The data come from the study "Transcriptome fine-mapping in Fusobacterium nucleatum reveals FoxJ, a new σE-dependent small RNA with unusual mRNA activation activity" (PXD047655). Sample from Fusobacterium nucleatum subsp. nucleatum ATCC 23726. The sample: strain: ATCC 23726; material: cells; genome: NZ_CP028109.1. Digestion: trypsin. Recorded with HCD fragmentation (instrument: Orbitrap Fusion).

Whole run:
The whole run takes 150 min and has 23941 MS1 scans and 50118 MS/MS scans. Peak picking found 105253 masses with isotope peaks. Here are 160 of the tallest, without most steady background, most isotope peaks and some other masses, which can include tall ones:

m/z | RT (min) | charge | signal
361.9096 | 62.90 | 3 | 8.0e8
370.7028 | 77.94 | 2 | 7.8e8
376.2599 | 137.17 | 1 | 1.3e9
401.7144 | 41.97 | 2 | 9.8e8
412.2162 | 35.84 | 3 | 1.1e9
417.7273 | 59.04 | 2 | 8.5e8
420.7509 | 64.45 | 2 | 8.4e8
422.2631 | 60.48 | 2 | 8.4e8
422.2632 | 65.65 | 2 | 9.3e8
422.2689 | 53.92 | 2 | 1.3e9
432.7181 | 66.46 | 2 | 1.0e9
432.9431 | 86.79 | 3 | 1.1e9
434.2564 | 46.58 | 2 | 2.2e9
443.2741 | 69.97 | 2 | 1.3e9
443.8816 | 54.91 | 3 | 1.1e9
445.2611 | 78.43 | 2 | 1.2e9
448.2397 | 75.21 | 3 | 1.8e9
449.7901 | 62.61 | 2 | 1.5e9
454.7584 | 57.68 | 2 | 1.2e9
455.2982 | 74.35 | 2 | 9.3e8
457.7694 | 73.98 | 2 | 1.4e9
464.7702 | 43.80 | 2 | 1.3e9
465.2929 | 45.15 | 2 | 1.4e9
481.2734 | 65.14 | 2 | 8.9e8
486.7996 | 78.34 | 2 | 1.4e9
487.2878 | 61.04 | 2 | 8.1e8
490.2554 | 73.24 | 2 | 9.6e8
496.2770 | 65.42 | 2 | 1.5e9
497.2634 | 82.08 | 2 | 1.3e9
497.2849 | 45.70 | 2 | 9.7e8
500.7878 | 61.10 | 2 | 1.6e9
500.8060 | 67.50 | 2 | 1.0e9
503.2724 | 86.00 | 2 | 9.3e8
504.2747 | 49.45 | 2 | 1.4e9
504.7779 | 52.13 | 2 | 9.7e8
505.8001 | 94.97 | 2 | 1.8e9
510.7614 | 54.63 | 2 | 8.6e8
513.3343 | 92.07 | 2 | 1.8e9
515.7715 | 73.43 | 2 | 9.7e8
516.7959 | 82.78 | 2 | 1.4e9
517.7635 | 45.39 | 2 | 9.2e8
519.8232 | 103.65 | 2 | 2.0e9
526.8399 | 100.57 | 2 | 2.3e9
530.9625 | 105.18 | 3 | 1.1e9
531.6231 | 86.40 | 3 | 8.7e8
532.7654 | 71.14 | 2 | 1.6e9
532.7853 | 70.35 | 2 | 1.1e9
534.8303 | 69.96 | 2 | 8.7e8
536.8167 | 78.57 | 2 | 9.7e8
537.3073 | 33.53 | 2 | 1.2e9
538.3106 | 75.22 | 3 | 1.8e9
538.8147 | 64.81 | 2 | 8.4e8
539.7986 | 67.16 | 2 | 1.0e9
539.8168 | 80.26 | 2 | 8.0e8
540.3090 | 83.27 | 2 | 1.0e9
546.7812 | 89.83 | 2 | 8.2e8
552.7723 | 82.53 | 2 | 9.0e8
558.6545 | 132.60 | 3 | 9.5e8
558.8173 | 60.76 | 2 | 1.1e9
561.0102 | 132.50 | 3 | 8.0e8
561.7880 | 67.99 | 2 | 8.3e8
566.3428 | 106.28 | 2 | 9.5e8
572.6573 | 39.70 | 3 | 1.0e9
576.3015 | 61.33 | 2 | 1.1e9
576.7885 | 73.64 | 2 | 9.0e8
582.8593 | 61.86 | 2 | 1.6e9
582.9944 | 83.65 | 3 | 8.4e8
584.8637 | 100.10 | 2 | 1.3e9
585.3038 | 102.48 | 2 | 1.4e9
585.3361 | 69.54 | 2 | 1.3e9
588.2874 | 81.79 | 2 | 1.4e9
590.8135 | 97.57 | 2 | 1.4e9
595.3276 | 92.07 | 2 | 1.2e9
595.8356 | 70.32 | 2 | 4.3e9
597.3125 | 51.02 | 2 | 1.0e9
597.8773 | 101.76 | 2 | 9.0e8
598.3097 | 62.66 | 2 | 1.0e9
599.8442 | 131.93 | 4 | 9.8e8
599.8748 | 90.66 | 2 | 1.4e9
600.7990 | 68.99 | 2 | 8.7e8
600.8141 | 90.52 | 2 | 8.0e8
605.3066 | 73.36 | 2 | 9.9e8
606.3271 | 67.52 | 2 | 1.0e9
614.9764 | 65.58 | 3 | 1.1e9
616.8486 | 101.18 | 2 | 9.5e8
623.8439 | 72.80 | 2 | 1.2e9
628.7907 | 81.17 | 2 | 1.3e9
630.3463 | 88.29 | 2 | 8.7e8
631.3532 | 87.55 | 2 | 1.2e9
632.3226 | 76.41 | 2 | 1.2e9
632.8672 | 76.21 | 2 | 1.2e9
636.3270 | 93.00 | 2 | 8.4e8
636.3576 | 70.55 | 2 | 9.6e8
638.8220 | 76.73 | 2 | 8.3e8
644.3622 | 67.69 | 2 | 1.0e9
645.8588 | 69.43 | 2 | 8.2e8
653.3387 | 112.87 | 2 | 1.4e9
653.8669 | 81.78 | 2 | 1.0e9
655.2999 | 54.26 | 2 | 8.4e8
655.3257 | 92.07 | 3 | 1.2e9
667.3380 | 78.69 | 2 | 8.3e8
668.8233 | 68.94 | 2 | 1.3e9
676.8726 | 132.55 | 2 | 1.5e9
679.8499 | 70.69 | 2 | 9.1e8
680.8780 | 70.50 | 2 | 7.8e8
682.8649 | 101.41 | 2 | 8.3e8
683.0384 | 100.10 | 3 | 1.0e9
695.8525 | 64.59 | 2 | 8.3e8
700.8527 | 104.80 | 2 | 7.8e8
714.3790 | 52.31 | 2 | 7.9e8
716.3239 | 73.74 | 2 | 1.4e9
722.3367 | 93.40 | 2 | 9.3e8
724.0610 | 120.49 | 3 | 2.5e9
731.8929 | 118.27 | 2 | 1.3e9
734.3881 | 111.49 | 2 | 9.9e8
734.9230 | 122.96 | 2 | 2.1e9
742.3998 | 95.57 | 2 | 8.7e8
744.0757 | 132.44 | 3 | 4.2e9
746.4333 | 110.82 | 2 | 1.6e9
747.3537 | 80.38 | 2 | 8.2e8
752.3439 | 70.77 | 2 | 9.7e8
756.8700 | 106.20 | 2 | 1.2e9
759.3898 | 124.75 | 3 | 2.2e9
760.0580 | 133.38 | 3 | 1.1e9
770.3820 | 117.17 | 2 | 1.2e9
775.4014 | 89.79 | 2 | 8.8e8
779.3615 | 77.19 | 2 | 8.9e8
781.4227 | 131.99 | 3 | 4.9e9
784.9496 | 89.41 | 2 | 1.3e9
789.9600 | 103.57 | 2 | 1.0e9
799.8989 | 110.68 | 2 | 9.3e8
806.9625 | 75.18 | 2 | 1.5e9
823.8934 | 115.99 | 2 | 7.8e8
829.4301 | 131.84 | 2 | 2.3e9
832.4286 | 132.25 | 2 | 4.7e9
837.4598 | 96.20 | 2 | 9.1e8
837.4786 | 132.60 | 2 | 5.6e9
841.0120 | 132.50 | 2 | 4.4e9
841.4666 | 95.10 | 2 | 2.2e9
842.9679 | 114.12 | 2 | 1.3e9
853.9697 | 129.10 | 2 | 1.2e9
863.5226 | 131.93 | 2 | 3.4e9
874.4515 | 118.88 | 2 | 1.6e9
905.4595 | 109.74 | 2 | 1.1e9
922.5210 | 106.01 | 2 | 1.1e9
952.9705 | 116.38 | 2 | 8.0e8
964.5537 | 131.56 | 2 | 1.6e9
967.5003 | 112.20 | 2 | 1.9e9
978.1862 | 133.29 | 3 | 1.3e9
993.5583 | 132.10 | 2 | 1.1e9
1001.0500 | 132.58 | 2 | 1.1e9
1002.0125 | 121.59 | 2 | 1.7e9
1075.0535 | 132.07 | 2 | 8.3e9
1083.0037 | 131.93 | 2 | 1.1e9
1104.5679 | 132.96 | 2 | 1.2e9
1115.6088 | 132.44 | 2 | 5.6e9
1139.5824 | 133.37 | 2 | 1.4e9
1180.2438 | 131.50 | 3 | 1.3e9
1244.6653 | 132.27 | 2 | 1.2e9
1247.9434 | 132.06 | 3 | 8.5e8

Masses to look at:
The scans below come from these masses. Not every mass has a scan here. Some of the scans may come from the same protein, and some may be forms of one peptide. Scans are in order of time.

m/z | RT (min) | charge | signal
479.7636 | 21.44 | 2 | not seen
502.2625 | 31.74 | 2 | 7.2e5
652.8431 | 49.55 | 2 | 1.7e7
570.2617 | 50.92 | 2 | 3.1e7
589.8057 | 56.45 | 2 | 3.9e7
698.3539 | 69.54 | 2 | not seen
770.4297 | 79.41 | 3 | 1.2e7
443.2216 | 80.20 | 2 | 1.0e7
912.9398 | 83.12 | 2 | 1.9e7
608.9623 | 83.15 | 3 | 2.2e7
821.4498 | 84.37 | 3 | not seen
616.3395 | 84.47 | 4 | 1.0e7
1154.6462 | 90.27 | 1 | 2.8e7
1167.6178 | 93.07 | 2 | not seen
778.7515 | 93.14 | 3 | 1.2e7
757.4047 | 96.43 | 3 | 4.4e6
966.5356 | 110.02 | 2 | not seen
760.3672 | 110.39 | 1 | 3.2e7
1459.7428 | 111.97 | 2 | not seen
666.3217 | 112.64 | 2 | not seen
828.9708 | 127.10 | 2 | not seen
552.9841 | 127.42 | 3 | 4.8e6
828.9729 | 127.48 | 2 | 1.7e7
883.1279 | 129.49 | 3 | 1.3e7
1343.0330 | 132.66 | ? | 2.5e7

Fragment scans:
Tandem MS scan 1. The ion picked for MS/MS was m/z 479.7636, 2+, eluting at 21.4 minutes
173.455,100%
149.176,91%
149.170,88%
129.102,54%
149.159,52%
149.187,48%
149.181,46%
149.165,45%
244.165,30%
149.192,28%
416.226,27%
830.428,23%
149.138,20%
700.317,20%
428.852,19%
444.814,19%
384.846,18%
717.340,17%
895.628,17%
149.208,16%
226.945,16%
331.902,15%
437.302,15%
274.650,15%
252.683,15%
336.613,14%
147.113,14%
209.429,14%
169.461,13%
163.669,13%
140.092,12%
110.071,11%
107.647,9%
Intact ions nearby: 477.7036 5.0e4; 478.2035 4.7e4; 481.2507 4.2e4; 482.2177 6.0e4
Peaks accounted for: 147.11: y1, 244.17: y2, 717.34: y6, 830.43: y7, 129.10: y1-H2O, 700.32: y6-NH3
Hits:
  KLQEESPK [fairly confident, 85%]
  none of these [doubtful, 15%]

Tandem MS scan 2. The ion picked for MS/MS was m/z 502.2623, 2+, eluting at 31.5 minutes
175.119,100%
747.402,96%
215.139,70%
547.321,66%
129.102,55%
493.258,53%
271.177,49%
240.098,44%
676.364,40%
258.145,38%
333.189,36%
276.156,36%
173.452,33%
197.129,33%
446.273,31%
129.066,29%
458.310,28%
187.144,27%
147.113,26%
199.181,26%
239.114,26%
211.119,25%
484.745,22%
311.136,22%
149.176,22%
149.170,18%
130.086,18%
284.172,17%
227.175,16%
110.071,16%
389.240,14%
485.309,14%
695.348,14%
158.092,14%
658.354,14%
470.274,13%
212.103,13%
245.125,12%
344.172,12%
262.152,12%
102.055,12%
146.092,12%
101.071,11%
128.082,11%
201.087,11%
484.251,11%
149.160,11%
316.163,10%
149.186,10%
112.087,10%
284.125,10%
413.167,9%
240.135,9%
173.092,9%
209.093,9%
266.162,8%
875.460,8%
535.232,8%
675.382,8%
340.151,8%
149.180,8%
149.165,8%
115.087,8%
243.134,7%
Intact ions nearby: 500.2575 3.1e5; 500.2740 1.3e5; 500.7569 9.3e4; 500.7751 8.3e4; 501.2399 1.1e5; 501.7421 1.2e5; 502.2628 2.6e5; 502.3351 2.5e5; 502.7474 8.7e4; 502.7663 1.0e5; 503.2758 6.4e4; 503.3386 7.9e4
Peaks accounted for: 175.12: y1, 262.15: y2, 333.19: y3, 446.27: y4, 547.32: y5, 676.36: y6, 747.40: y7, 875.46: y8, 158.09: y1-NH3, 245.13: y2-NH3, 316.16: y3-NH3, 658.35: y6-H2O, 239.11: b2-H2O, 240.10: b2-NH3, 311.14: b3-NH3, 101.07: a1, 493.26: precursor-H2O 2+, 173.09: internal AE-CO, 187.14: internal TI-CO, 197.13: internal TI-H2O, 201.09: internal AE, 215.14: internal TI, 102.06: Imm-E, 112.09: Imm-R-NH3
Hits:
  QQAETIASR [confident, 99%]

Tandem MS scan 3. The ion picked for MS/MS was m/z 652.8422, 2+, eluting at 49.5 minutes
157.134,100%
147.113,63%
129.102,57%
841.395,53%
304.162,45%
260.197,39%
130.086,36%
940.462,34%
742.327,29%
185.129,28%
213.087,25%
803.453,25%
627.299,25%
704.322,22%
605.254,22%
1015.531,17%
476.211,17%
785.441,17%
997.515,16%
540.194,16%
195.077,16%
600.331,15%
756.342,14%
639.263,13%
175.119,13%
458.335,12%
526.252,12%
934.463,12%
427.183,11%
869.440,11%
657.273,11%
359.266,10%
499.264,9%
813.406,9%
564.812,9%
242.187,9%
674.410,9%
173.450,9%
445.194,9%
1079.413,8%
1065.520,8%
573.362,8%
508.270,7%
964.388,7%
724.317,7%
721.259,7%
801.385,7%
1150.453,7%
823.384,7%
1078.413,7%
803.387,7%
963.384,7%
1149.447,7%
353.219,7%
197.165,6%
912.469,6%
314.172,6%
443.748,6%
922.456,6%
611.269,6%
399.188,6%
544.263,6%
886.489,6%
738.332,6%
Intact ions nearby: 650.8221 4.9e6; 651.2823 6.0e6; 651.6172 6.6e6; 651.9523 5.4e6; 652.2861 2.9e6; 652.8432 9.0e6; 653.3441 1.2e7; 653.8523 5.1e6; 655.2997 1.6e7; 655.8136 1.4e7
Peaks accounted for: 147.11: y1, 934.46: y8, 242.19: b2, 129.10: y1-H2O, 130.09: y1-NH3, 353.22: b3-H2O
Hits:
  KLEPYLDNNAK [tentative, 60%]
  KIEAARTDGTDK [doubtful, 5%]
  none of these [doubtful, 35%]

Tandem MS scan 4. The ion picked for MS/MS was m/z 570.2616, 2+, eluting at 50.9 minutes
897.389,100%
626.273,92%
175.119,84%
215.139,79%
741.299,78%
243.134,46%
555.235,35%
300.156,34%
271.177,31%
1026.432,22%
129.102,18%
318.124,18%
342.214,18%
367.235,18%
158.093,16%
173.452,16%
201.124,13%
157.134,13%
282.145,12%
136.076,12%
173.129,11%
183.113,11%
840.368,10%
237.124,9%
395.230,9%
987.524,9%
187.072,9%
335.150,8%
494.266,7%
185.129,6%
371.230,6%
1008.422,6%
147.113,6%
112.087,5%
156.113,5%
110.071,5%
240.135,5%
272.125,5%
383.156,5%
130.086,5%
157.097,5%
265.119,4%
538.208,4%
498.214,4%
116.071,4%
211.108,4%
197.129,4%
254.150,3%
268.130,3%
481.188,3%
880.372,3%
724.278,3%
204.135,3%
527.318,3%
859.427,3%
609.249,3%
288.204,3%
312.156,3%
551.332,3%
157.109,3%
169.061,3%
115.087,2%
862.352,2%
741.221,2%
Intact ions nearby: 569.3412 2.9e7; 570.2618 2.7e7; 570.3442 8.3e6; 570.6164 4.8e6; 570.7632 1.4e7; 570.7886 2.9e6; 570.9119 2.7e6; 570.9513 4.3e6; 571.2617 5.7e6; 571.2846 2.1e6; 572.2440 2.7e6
Peaks accounted for: 175.12: y1, 335.15: y2, 498.21: y3, 555.24: y4, 626.27: y5, 741.30: y6, 840.37: y7, 897.39: y8, 1026.43: y9, 243.13: b2, 300.16: b3, 157.11: y1-H2O, 158.09: y1-NH3, 318.12: y2-NH3, 481.19: y3-NH3, 538.21: y4-NH3, 609.25: y5-NH3, 724.28: y6-NH3, 880.37: y8-NH3, 1008.42: y9-H2O, 282.15: b3-H2O, 215.14: a2, 129.10: internal GV-CO, 157.10: internal GV, 169.06: internal EG-H2O, 187.07: internal EG, 272.13: internal GVD, 112.09: Imm-R-NH3, 136.08: Imm-Y
Hits:
  LEGVDAGYC(cam)R [confident, 99%]

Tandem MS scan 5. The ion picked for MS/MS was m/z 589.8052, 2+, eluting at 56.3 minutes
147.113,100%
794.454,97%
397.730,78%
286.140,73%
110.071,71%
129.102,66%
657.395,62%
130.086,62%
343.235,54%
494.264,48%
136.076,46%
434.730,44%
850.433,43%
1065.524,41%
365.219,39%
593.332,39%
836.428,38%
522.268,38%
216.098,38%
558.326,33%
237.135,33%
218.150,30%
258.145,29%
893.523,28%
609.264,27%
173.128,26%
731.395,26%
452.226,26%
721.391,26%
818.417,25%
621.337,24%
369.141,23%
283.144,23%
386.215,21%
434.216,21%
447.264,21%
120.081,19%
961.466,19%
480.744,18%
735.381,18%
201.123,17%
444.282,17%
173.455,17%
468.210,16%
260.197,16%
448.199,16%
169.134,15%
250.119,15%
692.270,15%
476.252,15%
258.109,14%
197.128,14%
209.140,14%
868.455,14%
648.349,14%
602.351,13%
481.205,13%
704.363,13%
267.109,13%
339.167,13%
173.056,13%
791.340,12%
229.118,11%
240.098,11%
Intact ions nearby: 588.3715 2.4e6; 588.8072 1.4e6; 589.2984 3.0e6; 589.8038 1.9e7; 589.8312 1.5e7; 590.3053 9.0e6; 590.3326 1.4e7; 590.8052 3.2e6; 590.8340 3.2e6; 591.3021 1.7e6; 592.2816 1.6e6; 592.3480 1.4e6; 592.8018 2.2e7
Peaks accounted for: 147.11: y1, 218.15: y2, 365.22: y3, 494.26: y4, 593.33: y5, 721.39: y6, 850.43: y7, 1065.52: y9, 201.12: b2, 961.47: b8, 129.10: y1-H2O, 130.09: y1-NH3, 476.25: y4-H2O, 704.36: y6-NH3, 480.74: y8-H2O 2+, 173.13: a2, 120.08: Imm-F
Hits:
  ISQEQVEFAK [confident, 99%]
Probably co-isolated: DGLVHVNTPVK/2 at m/z 589.83, with 173.06: b2, 286.14: b3, 343.24: y3, 444.28: y4, 522.27: b5, 558.33: y5, 621.34: b6, 657.40: y6, 735.38: b7, 794.45: y7, 836.43: b8, 893.52: y8

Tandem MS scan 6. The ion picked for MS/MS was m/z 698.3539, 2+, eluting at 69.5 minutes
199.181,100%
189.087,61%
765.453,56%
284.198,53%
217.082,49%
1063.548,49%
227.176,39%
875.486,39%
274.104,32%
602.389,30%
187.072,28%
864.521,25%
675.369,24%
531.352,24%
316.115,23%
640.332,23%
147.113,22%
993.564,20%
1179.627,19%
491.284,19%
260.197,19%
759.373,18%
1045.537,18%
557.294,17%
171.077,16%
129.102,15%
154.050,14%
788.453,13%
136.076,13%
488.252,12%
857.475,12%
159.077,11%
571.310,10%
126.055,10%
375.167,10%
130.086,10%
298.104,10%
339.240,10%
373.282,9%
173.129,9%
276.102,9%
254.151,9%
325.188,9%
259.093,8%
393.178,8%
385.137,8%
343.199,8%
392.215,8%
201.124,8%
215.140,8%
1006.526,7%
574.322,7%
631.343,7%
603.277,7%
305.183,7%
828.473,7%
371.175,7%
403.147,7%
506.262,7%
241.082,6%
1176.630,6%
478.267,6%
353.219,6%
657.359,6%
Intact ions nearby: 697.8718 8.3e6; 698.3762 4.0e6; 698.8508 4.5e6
Peaks accounted for: 147.11: y1, 260.20: y2, 373.28: y3, 531.35: y5, 602.39: y6, 765.45: y7, 864.52: y8, 993.56: y9, 1179.63: y11, 217.08: b2, 274.10: b3, 403.15: b4, 129.10: y1-H2O, 130.09: y1-NH3, 385.14: b4-H2O, 189.09: a2, 298.10: internal EGE-H2O, 316.12: internal EGE, 343.20: internal AGTI, 393.18: internal YAGT, 136.08: Imm-Y
Hits:
  SEGEEVYAGTIIK [confident, 99%]

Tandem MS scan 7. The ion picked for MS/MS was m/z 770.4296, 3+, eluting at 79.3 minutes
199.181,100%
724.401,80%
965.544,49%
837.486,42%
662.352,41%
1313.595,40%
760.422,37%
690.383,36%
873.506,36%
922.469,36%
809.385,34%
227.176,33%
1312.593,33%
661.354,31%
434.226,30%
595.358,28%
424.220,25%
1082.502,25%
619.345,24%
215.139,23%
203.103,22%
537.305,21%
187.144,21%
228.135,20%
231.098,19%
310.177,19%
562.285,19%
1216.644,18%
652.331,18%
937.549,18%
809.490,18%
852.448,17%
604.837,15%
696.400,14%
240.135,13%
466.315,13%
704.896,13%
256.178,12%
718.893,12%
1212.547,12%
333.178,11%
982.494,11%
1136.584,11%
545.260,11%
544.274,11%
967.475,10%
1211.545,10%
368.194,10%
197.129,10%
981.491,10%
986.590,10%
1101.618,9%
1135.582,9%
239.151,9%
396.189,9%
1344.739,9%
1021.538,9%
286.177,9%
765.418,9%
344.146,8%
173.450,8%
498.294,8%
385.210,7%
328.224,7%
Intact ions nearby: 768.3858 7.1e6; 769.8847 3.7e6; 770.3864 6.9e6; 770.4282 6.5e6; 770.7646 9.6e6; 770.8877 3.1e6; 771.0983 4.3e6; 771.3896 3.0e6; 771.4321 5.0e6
Peaks accounted for: 333.18: y3, 434.23: y4, 562.29: y5, 661.35: y6, 760.42: y7, 873.51: y8, 986.59: y9, 1101.62: y10, 1216.64: y11, 1344.74: y12, 256.18: b2, 466.32: b4, 595.36: b5, 724.40: b6, 837.49: b7, 965.54: b8, 604.84: b10 2+, 662.35: b11 2+, 718.89: b12 2+, 544.27: y5-H2O, 545.26: y5-NH3, 239.15: b2-NH3, 809.49: a7, 937.55: a8, 197.13: internal VP, 228.14: internal VQ, 344.15: internal DDI
Hits:
  RVPIEEIQKDDIIVVQTGEK [confident, 99%]
Probably co-isolated: LITEDDSLDLNYK/2 at m/z 769.88, with 227.18: b2, 310.18: y2, 328.22: b3, 424.22: y3, 537.31: y4, 652.33: y5, 765.42: y6, 852.45: y7, 967.48: y8, 1082.50: y9, 1211.55: y10, 1312.59: y11

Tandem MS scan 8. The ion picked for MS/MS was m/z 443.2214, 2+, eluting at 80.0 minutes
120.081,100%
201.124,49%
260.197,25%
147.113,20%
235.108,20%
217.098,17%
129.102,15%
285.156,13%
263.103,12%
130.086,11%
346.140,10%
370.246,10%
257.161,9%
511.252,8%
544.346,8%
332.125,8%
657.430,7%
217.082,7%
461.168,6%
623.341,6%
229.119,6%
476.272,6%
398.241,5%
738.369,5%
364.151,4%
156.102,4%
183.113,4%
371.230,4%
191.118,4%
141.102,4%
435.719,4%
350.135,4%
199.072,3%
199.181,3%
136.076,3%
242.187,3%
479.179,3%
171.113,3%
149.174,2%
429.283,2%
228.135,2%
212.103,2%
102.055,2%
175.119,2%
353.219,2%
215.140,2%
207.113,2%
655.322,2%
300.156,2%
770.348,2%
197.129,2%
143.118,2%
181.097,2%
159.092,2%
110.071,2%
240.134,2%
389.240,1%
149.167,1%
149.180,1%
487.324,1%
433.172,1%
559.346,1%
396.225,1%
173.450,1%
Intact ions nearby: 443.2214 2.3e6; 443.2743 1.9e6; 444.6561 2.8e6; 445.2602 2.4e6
Peaks accounted for: 147.11: y1, 260.20: y2, 389.24: y3, 476.27: y4, 623.34: y5, 738.37: y6, 263.10: b2, 129.10: y1-H2O, 130.09: y1-NH3, 242.19: y2-H2O, 371.23: y3-H2O, 235.11: a2, 199.07: internal SE-H2O, 217.08: internal SE, 332.13: internal DFS-H2O, 346.14: internal FSE-H2O, 350.14: internal DFS, 364.15: internal FSE, 479.18: internal DFSE, 102.06: Imm-E, 120.08: Imm-F
Hits:
  FDFSEIK [confident, 99%]

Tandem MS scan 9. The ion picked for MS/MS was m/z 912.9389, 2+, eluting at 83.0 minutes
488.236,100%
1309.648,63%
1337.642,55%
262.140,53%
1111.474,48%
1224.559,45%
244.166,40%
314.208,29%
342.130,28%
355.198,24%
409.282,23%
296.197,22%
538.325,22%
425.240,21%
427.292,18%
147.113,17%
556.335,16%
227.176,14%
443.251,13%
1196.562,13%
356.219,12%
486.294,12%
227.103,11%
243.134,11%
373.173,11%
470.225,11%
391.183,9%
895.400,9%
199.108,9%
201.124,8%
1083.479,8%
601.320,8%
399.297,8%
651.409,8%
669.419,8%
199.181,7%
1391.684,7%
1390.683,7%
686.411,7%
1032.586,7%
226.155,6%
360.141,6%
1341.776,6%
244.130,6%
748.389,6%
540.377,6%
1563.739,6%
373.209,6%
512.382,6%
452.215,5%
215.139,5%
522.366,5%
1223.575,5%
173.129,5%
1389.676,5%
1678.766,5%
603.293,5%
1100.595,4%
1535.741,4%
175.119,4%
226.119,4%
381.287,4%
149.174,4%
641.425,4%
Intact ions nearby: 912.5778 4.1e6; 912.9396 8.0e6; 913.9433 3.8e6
Peaks accounted for: 147.11: y1, 262.14: y2, 391.18: y3, 488.24: y4, 601.32: y5, 603.29: b5, 895.40: b7, 1111.47: b9, 1224.56: b10, 1337.64: b11, 1563.74: b13, 1678.77: b14, 244.13: y2-H2O, 373.17: y3-H2O, 470.23: y4-H2O, 1083.48: a9, 1196.56: a10, 1309.65: a11, 1535.74: a13, 173.13: internal SI-CO, 199.11: internal PE-CO, 199.18: internal LL-CO, 201.12: internal SI, 215.14: internal EL-CO, 227.10: internal PE, 227.18: internal LL, 243.13: internal EL, 342.13: internal PED, 356.22: internal ELL, 443.25: internal SELL
Hits:
  MSIDRYESELLPEDK [confident, 99%]

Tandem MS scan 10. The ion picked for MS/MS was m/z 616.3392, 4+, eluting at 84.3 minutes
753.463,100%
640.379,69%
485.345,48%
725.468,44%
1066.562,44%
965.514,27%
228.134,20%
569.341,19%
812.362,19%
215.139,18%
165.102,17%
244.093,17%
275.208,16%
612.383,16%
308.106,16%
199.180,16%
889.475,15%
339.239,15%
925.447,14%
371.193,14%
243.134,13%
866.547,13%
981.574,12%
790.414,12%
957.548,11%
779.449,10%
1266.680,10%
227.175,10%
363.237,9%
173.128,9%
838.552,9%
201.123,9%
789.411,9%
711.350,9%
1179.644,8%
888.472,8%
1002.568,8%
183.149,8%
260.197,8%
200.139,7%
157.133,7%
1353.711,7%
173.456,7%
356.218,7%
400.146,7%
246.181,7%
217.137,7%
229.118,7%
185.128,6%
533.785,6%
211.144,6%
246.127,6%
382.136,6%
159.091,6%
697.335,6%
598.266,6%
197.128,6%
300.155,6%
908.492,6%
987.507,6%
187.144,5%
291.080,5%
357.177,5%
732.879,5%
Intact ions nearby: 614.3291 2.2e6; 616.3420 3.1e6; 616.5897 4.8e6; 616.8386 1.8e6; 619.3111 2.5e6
Peaks accounted for: 275.21: y2, 485.35: y4, 779.45: y6, 908.49: y7, 965.51: y8, 1066.56: y9, 533.79: y9 2+, 1179.64: y10, 1266.68: y11, 1353.71: y12, 227.18: b2, 569.34: b5, 640.38: b6, 753.46: b7, 866.55: b8, 981.57: b9, 732.88: y13-NH3 2+, 199.18: a2, 612.38: a6, 725.47: a7, 838.55: a8, 157.13: internal AL-CO, 173.13: internal SI-CO, 183.15: internal PI-CO, 185.13: internal AL, 187.14: internal IT-CO, 197.13: internal IT-H2O, 201.12: internal SI, 211.14: internal PI, 215.14: internal IT, 229.12: internal ID, 244.09: internal DQ, 339.24: internal PIK, 357.18: internal IDQ, 371.19: internal GEAL
Hits:
  IIRGEALIDQSSITGEYMPIKK [confident, 99%]

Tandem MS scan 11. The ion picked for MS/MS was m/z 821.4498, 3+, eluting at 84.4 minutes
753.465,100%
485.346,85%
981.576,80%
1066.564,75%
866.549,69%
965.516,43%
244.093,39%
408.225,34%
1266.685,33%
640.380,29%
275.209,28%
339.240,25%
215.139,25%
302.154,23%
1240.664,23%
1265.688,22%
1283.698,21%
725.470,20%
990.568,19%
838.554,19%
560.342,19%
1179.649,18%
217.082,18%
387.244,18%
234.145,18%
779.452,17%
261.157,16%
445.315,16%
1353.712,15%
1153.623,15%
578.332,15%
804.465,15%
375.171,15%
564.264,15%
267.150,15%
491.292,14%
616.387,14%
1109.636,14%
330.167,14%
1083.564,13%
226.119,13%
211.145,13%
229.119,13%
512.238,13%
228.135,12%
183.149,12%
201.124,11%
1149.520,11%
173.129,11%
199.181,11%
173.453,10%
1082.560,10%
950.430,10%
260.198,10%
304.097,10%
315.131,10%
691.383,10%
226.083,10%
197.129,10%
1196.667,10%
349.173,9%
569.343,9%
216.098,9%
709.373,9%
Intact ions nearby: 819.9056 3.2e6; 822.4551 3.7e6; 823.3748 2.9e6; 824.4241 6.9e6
Same neutral mass as scan 10, at another charge and at about the same time. The peaks in common include scan 10's y2, y4, y6, y8, y9, y10, y11 and y12.
Peaks accounted for: 275.21: y2, 485.35: y4, 616.39: y5, 779.45: y6, 965.52: y8, 1066.56: y9, 1179.65: y10, 1266.69: y11, 1353.71: y12, 569.34: b5, 640.38: b6, 753.47: b7, 866.55: b8, 981.58: b9, 491.29: b9 2+, 1109.64: b10, 1196.67: b11, 1283.70: b12, 1265.69: b12-H2O, 199.18: a2, 725.47: a7, 838.55: a8, 173.13: internal SI-CO, 183.15: internal PI-CO, 197.13: internal IT-H2O, 201.12: internal SI, 211.15: internal PI, 215.14: internal IT, 216.10: internal QS, 229.12: internal ID, 244.09: internal DQ, 339.24: internal PIK
Hits:
  IIRGEALIDQSSITGEYMPIKK [confident, 99%]

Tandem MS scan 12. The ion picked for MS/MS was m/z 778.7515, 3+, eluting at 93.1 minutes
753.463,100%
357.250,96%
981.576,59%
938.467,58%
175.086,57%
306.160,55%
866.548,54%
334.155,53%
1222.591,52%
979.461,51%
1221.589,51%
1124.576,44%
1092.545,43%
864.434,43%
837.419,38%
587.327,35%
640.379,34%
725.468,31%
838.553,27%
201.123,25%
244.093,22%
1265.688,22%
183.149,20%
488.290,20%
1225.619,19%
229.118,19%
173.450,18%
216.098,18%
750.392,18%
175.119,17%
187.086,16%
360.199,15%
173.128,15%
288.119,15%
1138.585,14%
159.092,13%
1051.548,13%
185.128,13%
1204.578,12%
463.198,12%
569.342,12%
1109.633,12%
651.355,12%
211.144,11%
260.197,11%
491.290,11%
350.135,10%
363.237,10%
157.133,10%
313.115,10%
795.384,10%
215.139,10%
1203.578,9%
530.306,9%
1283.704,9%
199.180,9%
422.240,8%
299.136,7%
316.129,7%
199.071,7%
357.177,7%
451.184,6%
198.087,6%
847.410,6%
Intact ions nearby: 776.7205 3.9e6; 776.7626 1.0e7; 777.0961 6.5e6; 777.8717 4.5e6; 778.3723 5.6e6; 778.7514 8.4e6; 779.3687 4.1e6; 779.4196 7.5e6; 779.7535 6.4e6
Relative to scan 11, this peptide measures about 128.09 Da lighter. Recurring here: that scan's b5, b6, b7, b8, b9, b9 2+, b10 and b12. Moved by the same mass: that scan's y4 to 357.25 (y3 here), y5 to 488.29 (y4 here), y6 to 651.36 (y5 here), y8 to 837.42 (y7 here), y9 to 938.47 (y8 here).
Peaks accounted for: 260.20: y2, 357.25: y3, 488.29: y4, 651.36: y5, 837.42: y7, 938.47: y8, 1051.55: y9, 1138.59: y10, 1225.62: y11, 569.34: b5, 640.38: b6, 753.46: b7, 866.55: b8, 981.58: b9, 491.29: b9 2+, 1109.63: b10, 1283.70: b12, 1265.69: b12-H2O, 199.18: a2, 725.47: a7, 838.55: a8, 288.12: internal TGE, 350.14: internal GEY, 357.18: internal IDQ, 451.18: internal TGEY
Hits:
  IIRGEALIDQSSITGEYMPIK [confident, 99%]
Probably co-isolated: FWEIDNYGGIGQR/2 at m/z 777.87, with 175.12: y1, 334.16: b2, 360.20: y3, 463.20: b3, 530.31: y5, 587.33: y6, 750.39: y7, 864.43: y8, 979.46: y9, 1092.55: y10, 1221.59: y11

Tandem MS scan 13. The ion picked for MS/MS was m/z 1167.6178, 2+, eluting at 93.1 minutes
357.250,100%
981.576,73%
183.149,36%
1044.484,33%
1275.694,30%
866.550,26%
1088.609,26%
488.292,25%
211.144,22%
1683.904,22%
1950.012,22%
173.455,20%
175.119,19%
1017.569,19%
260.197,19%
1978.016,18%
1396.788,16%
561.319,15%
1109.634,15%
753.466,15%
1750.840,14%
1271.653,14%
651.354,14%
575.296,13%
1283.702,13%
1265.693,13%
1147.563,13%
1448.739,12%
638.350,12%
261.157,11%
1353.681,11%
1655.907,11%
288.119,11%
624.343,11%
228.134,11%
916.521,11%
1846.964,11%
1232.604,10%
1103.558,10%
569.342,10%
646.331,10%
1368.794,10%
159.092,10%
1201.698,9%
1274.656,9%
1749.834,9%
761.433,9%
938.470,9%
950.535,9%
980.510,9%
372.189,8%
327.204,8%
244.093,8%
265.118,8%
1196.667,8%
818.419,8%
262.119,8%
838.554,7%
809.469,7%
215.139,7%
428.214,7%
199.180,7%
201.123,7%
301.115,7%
The same neutral mass as scan 12, in a different charge state and at about the same time. The peaks in common include scan 12's b9, b10, b12, y2, y3, y4, y5 and y8.
Peaks accounted for: 260.20: y2, 357.25: y3, 488.29: y4, 651.35: y5, 938.47: y8, 1353.68: y12, 569.34: b5, 753.47: b7, 866.55: b8, 981.58: b9, 1109.63: b10, 1196.67: b11, 1283.70: b12, 1396.79: b13, 1683.90: b16, 1846.96: b17, 1978.02: b18, 1265.69: b12-H2O, 980.51: b18-H2O 2+, 199.18: a2, 838.55: a8, 1368.79: a13, 1655.91: a16, 1950.01: a18, 183.15: internal PI-CO, 201.12: internal SI, 211.14: internal PI, 215.14: internal IT, 244.09: internal DQ, 288.12: internal TGE
Hits:
  IIRGEALIDQSSITGEYMPIK [confident, 99%]

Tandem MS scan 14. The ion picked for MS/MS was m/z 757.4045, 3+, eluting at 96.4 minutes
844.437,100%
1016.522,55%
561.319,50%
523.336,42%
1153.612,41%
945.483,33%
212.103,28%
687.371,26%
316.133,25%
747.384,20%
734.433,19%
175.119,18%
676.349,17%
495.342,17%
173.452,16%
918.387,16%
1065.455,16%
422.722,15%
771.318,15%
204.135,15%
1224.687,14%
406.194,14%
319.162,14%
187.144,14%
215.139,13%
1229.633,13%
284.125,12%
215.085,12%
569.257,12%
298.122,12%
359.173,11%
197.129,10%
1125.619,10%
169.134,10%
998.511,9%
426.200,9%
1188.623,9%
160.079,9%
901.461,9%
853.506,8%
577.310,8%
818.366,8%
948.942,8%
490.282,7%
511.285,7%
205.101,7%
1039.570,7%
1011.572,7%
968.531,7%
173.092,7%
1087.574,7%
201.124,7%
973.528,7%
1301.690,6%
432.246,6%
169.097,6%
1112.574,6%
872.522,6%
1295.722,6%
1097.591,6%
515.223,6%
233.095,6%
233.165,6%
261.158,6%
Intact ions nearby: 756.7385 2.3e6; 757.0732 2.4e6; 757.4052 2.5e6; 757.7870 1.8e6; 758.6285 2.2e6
Peaks accounted for: -
Hits: no confident match

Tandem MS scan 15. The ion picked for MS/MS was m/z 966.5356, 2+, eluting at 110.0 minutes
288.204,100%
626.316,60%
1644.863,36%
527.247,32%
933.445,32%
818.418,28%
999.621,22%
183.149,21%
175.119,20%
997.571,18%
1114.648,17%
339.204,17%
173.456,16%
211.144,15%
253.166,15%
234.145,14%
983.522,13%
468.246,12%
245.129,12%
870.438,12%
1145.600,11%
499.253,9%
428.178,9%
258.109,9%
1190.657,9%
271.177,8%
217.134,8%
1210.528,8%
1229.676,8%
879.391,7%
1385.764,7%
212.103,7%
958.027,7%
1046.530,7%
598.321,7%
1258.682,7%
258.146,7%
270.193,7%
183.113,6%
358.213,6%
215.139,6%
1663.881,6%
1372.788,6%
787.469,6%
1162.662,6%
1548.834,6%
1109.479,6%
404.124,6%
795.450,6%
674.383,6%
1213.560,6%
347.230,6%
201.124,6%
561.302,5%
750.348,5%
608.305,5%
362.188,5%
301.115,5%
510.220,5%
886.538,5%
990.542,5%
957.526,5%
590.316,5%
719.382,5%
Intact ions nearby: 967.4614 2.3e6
Peaks accounted for: 175.12: y1, 288.20: y2, 561.30: y5, 674.38: y6, 787.47: y7, 886.54: y8, 999.62: y9, 1114.65: y10, 1229.68: y11, 1385.76: y13, 1548.83: y14, 270.19: b2, 818.42: b7, 933.45: b8, 1046.53: b9, 1145.60: b10, 1258.68: b11, 1644.86: b15, 271.18: y2-NH3, 253.17: b2-NH3, 957.53: precursor-H2O 2+, 958.03: precursor-NH3 2+, 215.14: internal LT
Hits:
  LRNYGVDDIVLLTGDLR [confident, 99%]

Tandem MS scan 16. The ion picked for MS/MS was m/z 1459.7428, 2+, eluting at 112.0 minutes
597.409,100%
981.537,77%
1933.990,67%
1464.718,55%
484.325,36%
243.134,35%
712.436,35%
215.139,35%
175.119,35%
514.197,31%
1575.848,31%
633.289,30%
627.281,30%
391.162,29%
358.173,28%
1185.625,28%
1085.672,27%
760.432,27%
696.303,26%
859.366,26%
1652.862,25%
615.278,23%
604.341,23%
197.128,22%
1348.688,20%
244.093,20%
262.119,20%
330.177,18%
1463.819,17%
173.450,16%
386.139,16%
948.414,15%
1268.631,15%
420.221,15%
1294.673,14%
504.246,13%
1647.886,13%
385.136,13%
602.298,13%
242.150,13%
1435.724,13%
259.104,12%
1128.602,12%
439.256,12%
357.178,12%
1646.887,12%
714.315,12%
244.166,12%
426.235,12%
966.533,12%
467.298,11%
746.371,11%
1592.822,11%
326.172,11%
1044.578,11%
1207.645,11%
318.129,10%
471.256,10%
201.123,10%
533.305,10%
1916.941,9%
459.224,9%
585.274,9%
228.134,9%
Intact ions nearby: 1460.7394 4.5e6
Peaks accounted for: 175.12: y1, 420.22: y4, 533.31: y5, 604.34: y6, 760.43: y8, 1044.58: y11, 1207.65: y12, 1294.67: y13, 1575.85: y16, 1646.89: y17, 259.10: b3, 358.17: b4, 471.26: b5, 602.30: b6, 585.27: b6-NH3, 330.18: a4, 1647.89: y17 isotope
Hits:
  GSNVIMIGDGVNDAPALSYANVGVALGSTR [fairly confident, 90%]

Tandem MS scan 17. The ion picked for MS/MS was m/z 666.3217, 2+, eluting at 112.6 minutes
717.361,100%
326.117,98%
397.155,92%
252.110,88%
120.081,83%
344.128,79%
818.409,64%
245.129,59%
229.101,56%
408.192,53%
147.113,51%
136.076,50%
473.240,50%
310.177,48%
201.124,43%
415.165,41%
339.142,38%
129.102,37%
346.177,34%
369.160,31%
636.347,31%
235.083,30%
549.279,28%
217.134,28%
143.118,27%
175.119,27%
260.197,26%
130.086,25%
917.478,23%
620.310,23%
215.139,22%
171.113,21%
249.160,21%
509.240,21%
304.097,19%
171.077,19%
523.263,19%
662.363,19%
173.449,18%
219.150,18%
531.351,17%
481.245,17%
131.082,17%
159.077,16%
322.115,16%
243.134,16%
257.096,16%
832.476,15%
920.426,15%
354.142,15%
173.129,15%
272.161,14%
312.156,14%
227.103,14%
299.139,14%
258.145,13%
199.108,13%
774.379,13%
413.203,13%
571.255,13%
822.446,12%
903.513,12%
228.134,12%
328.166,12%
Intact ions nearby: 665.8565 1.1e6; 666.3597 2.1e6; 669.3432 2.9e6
Peaks accounted for: 147.11: y1, 310.18: y2, 473.24: y3, 620.31: y4, 717.36: y5, 818.41: y6, 917.48: y7, 257.10: b2, 344.13: b3, 415.17: b4, 129.10: y1-H2O, 130.09: y1-NH3, 326.12: b3-H2O, 397.16: b4-H2O, 229.10: a2, 131.08: internal SA-CO, 143.12: internal AV-CO, 159.08: internal SA, 171.11: internal AV, 173.13: internal LS-CO, 199.11: internal TP, 201.12: internal LS, 217.13: internal PF-CO, 245.13: internal PF, 258.15: internal SAV, 272.16: internal LSA, 328.17: internal TPF-H2O, 346.18: internal TPF, 408.19: internal PFY, 509.24: internal TPFY, 571.26: internal PFYY, 120.08: Imm-F, 136.08: Imm-Y
Hits:
  C(pyrocam)LSAVTPFYYK [leaning, 75%]
  none of these [doubtful, 25%]

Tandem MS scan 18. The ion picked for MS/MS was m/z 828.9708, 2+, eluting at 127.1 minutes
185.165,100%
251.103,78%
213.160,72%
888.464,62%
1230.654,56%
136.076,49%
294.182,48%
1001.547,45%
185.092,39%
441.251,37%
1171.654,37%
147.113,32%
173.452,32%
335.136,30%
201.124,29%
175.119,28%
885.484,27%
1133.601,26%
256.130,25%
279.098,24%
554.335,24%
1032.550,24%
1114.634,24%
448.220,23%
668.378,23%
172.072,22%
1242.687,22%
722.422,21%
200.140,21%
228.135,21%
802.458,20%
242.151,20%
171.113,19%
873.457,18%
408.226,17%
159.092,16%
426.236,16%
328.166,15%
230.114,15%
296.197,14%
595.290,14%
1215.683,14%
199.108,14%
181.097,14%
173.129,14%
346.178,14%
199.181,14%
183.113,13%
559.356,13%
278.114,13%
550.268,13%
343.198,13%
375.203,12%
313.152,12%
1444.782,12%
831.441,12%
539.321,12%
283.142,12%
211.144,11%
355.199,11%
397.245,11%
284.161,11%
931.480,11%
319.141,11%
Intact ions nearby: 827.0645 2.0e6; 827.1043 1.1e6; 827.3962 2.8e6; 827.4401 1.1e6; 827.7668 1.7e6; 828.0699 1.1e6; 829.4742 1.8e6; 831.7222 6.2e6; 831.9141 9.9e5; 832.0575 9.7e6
Peaks accounted for: 147.11: y1, 294.18: y2, 441.25: y3, 554.34: y4, 668.38: y5, 831.44: y6, 888.46: y7, 1001.55: y8, 1114.63: y9, 1171.65: y10, 1242.69: y11, 1444.78: y13, 213.16: b2, 296.20: b3-H2O, 397.25: b4-H2O, 185.17: a2, 230.11: internal TAG, 242.15: internal AGL, 335.14: internal GYN, 343.20: internal TAGL, 375.20: internal NLF, 408.23: internal LFF, 448.22: internal LGYN, 136.08: Imm-Y
Hits:
  IVTTAGLLGYNLFFK [confident, 99%]

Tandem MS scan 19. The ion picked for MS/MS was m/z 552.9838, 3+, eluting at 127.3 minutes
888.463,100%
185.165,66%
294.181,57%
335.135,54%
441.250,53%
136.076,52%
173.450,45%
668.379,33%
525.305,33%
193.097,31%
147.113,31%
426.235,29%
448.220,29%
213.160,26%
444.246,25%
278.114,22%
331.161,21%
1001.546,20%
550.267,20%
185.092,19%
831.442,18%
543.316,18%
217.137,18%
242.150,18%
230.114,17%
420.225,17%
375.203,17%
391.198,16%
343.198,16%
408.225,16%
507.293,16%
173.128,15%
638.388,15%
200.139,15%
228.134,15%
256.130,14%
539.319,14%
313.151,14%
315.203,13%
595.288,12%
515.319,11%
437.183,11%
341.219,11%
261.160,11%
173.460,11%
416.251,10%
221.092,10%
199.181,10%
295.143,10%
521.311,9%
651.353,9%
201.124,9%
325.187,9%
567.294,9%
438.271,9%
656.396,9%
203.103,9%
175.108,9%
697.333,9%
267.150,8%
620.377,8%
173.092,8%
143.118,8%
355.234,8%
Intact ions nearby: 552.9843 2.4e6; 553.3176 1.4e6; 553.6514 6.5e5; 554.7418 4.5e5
Same neutral mass as scan 18, in a different charge state and at about the same time. The peaks in common include that scan's b2, y1, y2, y3, y5, y6, y7 and y8.
Peaks accounted for: 147.11: y1, 294.18: y2, 441.25: y3, 668.38: y5, 831.44: y6, 888.46: y7, 1001.55: y8, 213.16: b2, 543.32: b6, 656.40: b7, 651.35: y5-NH3, 525.31: b6-H2O, 638.39: b7-H2O, 185.17: a2, 515.32: a6, 173.09: internal TA, 173.13: internal VT-CO, 175.11: internal TT-CO, 185.09: internal TT-H2O, 193.10: internal GY-CO, 200.14: internal NL-CO, 201.12: internal VT, 203.10: internal TT, 221.09: internal GY, 228.13: internal NL, 230.11: internal TAG, 242.15: internal AGL, 261.16: internal LF, 267.15: internal FF-CO, 278.11: internal YN, 295.14: internal FF, 331.16: internal TTAG, 335.14: internal GYN, 341.22: internal GLLG, 343.20: internal TAGL, 355.23: internal AGLL, 375.20: internal NLF, 391.20: internal YNL, 408.23: internal LFF, 448.22: internal LGYN, 136.08: Imm-Y
Hits:
  IVTTAGLLGYNLFFK [confident, 99%]

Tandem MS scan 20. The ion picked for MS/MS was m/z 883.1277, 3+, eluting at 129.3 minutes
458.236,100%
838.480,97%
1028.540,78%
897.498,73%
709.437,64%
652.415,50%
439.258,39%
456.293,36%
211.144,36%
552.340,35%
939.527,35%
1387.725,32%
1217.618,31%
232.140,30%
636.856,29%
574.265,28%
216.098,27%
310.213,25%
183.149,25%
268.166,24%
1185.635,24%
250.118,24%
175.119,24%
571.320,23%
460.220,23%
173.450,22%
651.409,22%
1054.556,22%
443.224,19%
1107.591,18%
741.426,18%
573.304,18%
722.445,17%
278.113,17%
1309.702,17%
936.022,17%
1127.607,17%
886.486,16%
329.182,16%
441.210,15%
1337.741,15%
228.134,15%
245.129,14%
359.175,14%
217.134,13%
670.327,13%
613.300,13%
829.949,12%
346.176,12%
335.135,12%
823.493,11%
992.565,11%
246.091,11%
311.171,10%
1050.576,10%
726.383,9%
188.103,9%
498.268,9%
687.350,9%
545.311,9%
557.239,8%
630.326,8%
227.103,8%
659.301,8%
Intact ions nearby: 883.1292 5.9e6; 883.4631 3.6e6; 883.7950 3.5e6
Peaks accounted for: 175.12: y1, 636.86: y11 2+, 1387.73: y12, 829.95: y15 2+, 886.49: y16 2+, 936.02: y17 2+, 992.57: y18 2+, 1107.59: y20 2+, 1185.64: y22 2+, 278.11: b2, 335.14: b3, 250.12: a2
Hits:
  NYGVDDIVLLTGDLRQQAETIASR [fairly confident, 90%]
Probably co-isolated: NTLNMIPFTNIGLYDTPGLIPEGR/3 at m/z 882.79, with 216.10: b2, 232.14: y2, 329.18: b3, 443.22: b4, 458.24: y4, 571.32: y5, 574.27: b5, 687.35: b6, 741.43: y7, 838.48: y8, 939.53: y9, 1054.56: y10, 1217.62: y11

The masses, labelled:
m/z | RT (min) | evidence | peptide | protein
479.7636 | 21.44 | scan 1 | KLQEESPK | Heavy metal translocating P-type ATPase (D5RD38)
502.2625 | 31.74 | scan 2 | QQAETIASR | Heavy metal translocating P-type ATPase (D5RD38)
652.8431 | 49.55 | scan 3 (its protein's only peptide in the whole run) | KLEPYLDNNAK (uncertain) | gspG, if the peptide is right (rests on one peptide)
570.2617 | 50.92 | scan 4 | LEGVDAGYC(cam)R | nanA
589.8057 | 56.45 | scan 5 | ISQEQVEFAK | nanA
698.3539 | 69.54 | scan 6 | SEGEEVYAGTIIK | Heavy metal translocating P-type ATPase (D5RD38)
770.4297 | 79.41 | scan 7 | RVPIEEIQKDDIIVVQTGEK | Heavy metal translocating P-type ATPase (D5RD38)
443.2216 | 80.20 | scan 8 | FDFSEIK | nanA
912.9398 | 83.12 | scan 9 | MSIDRYESELLPEDK | Heavy metal translocating P-type ATPase (D5RD38)
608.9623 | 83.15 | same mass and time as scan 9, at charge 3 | MSIDRYESELLPEDK | Heavy metal translocating P-type ATPase (D5RD38)
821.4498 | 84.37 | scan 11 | IIRGEALIDQSSITGEYMPIKK | Heavy metal translocating P-type ATPase (D5RD38)
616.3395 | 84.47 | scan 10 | IIRGEALIDQSSITGEYMPIKK | Heavy metal translocating P-type ATPase (D5RD38)
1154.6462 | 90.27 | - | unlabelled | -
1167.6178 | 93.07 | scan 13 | IIRGEALIDQSSITGEYMPIK | Heavy metal translocating P-type ATPase (D5RD38)
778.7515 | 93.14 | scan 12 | IIRGEALIDQSSITGEYMPIK | Heavy metal translocating P-type ATPase (D5RD38)
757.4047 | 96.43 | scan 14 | unlabelled | -
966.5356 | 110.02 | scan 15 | LRNYGVDDIVLLTGDLR | Heavy metal translocating P-type ATPase (D5RD38)
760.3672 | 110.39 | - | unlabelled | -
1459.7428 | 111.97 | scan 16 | GSNVIMIGDGVNDAPALSYANVGVALGSTR | Heavy metal translocating P-type ATPase (D5RD38)
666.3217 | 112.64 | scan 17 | C(pyrocam)LSAVTPFYYK (uncertain) | nanA, if the peptide is right
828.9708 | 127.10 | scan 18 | IVTTAGLLGYNLFFK | Heavy metal translocating P-type ATPase (D5RD38)
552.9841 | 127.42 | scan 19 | IVTTAGLLGYNLFFK | Heavy metal translocating P-type ATPase (D5RD38)
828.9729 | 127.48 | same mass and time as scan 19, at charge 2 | IVTTAGLLGYNLFFK | Heavy metal translocating P-type ATPase (D5RD38)
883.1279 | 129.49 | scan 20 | NYGVDDIVLLTGDLRQQAETIASR | Heavy metal translocating P-type ATPase (D5RD38)
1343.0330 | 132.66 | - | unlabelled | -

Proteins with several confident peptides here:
- Scans 1, 2, 6, 7, 9, 10, 11, 12, 13, 15, 16, 18, 19 and 20: 11 peptides of Heavy metal translocating P-type ATPase (HMPREF0397_1123, D5RD38). These scans cover residues 105-112, 118-132, 243-262, 269-303, 567-607 and 618-647 of its 735 residues.
- Scans 4, 5 and 8: 3 peptides of N-acetylneuraminate lyase (nanA, D5RBC9). These scans cover residues 110-116, 257-266 and 272-281 of its 290 residues. Scan 17 may belong here too.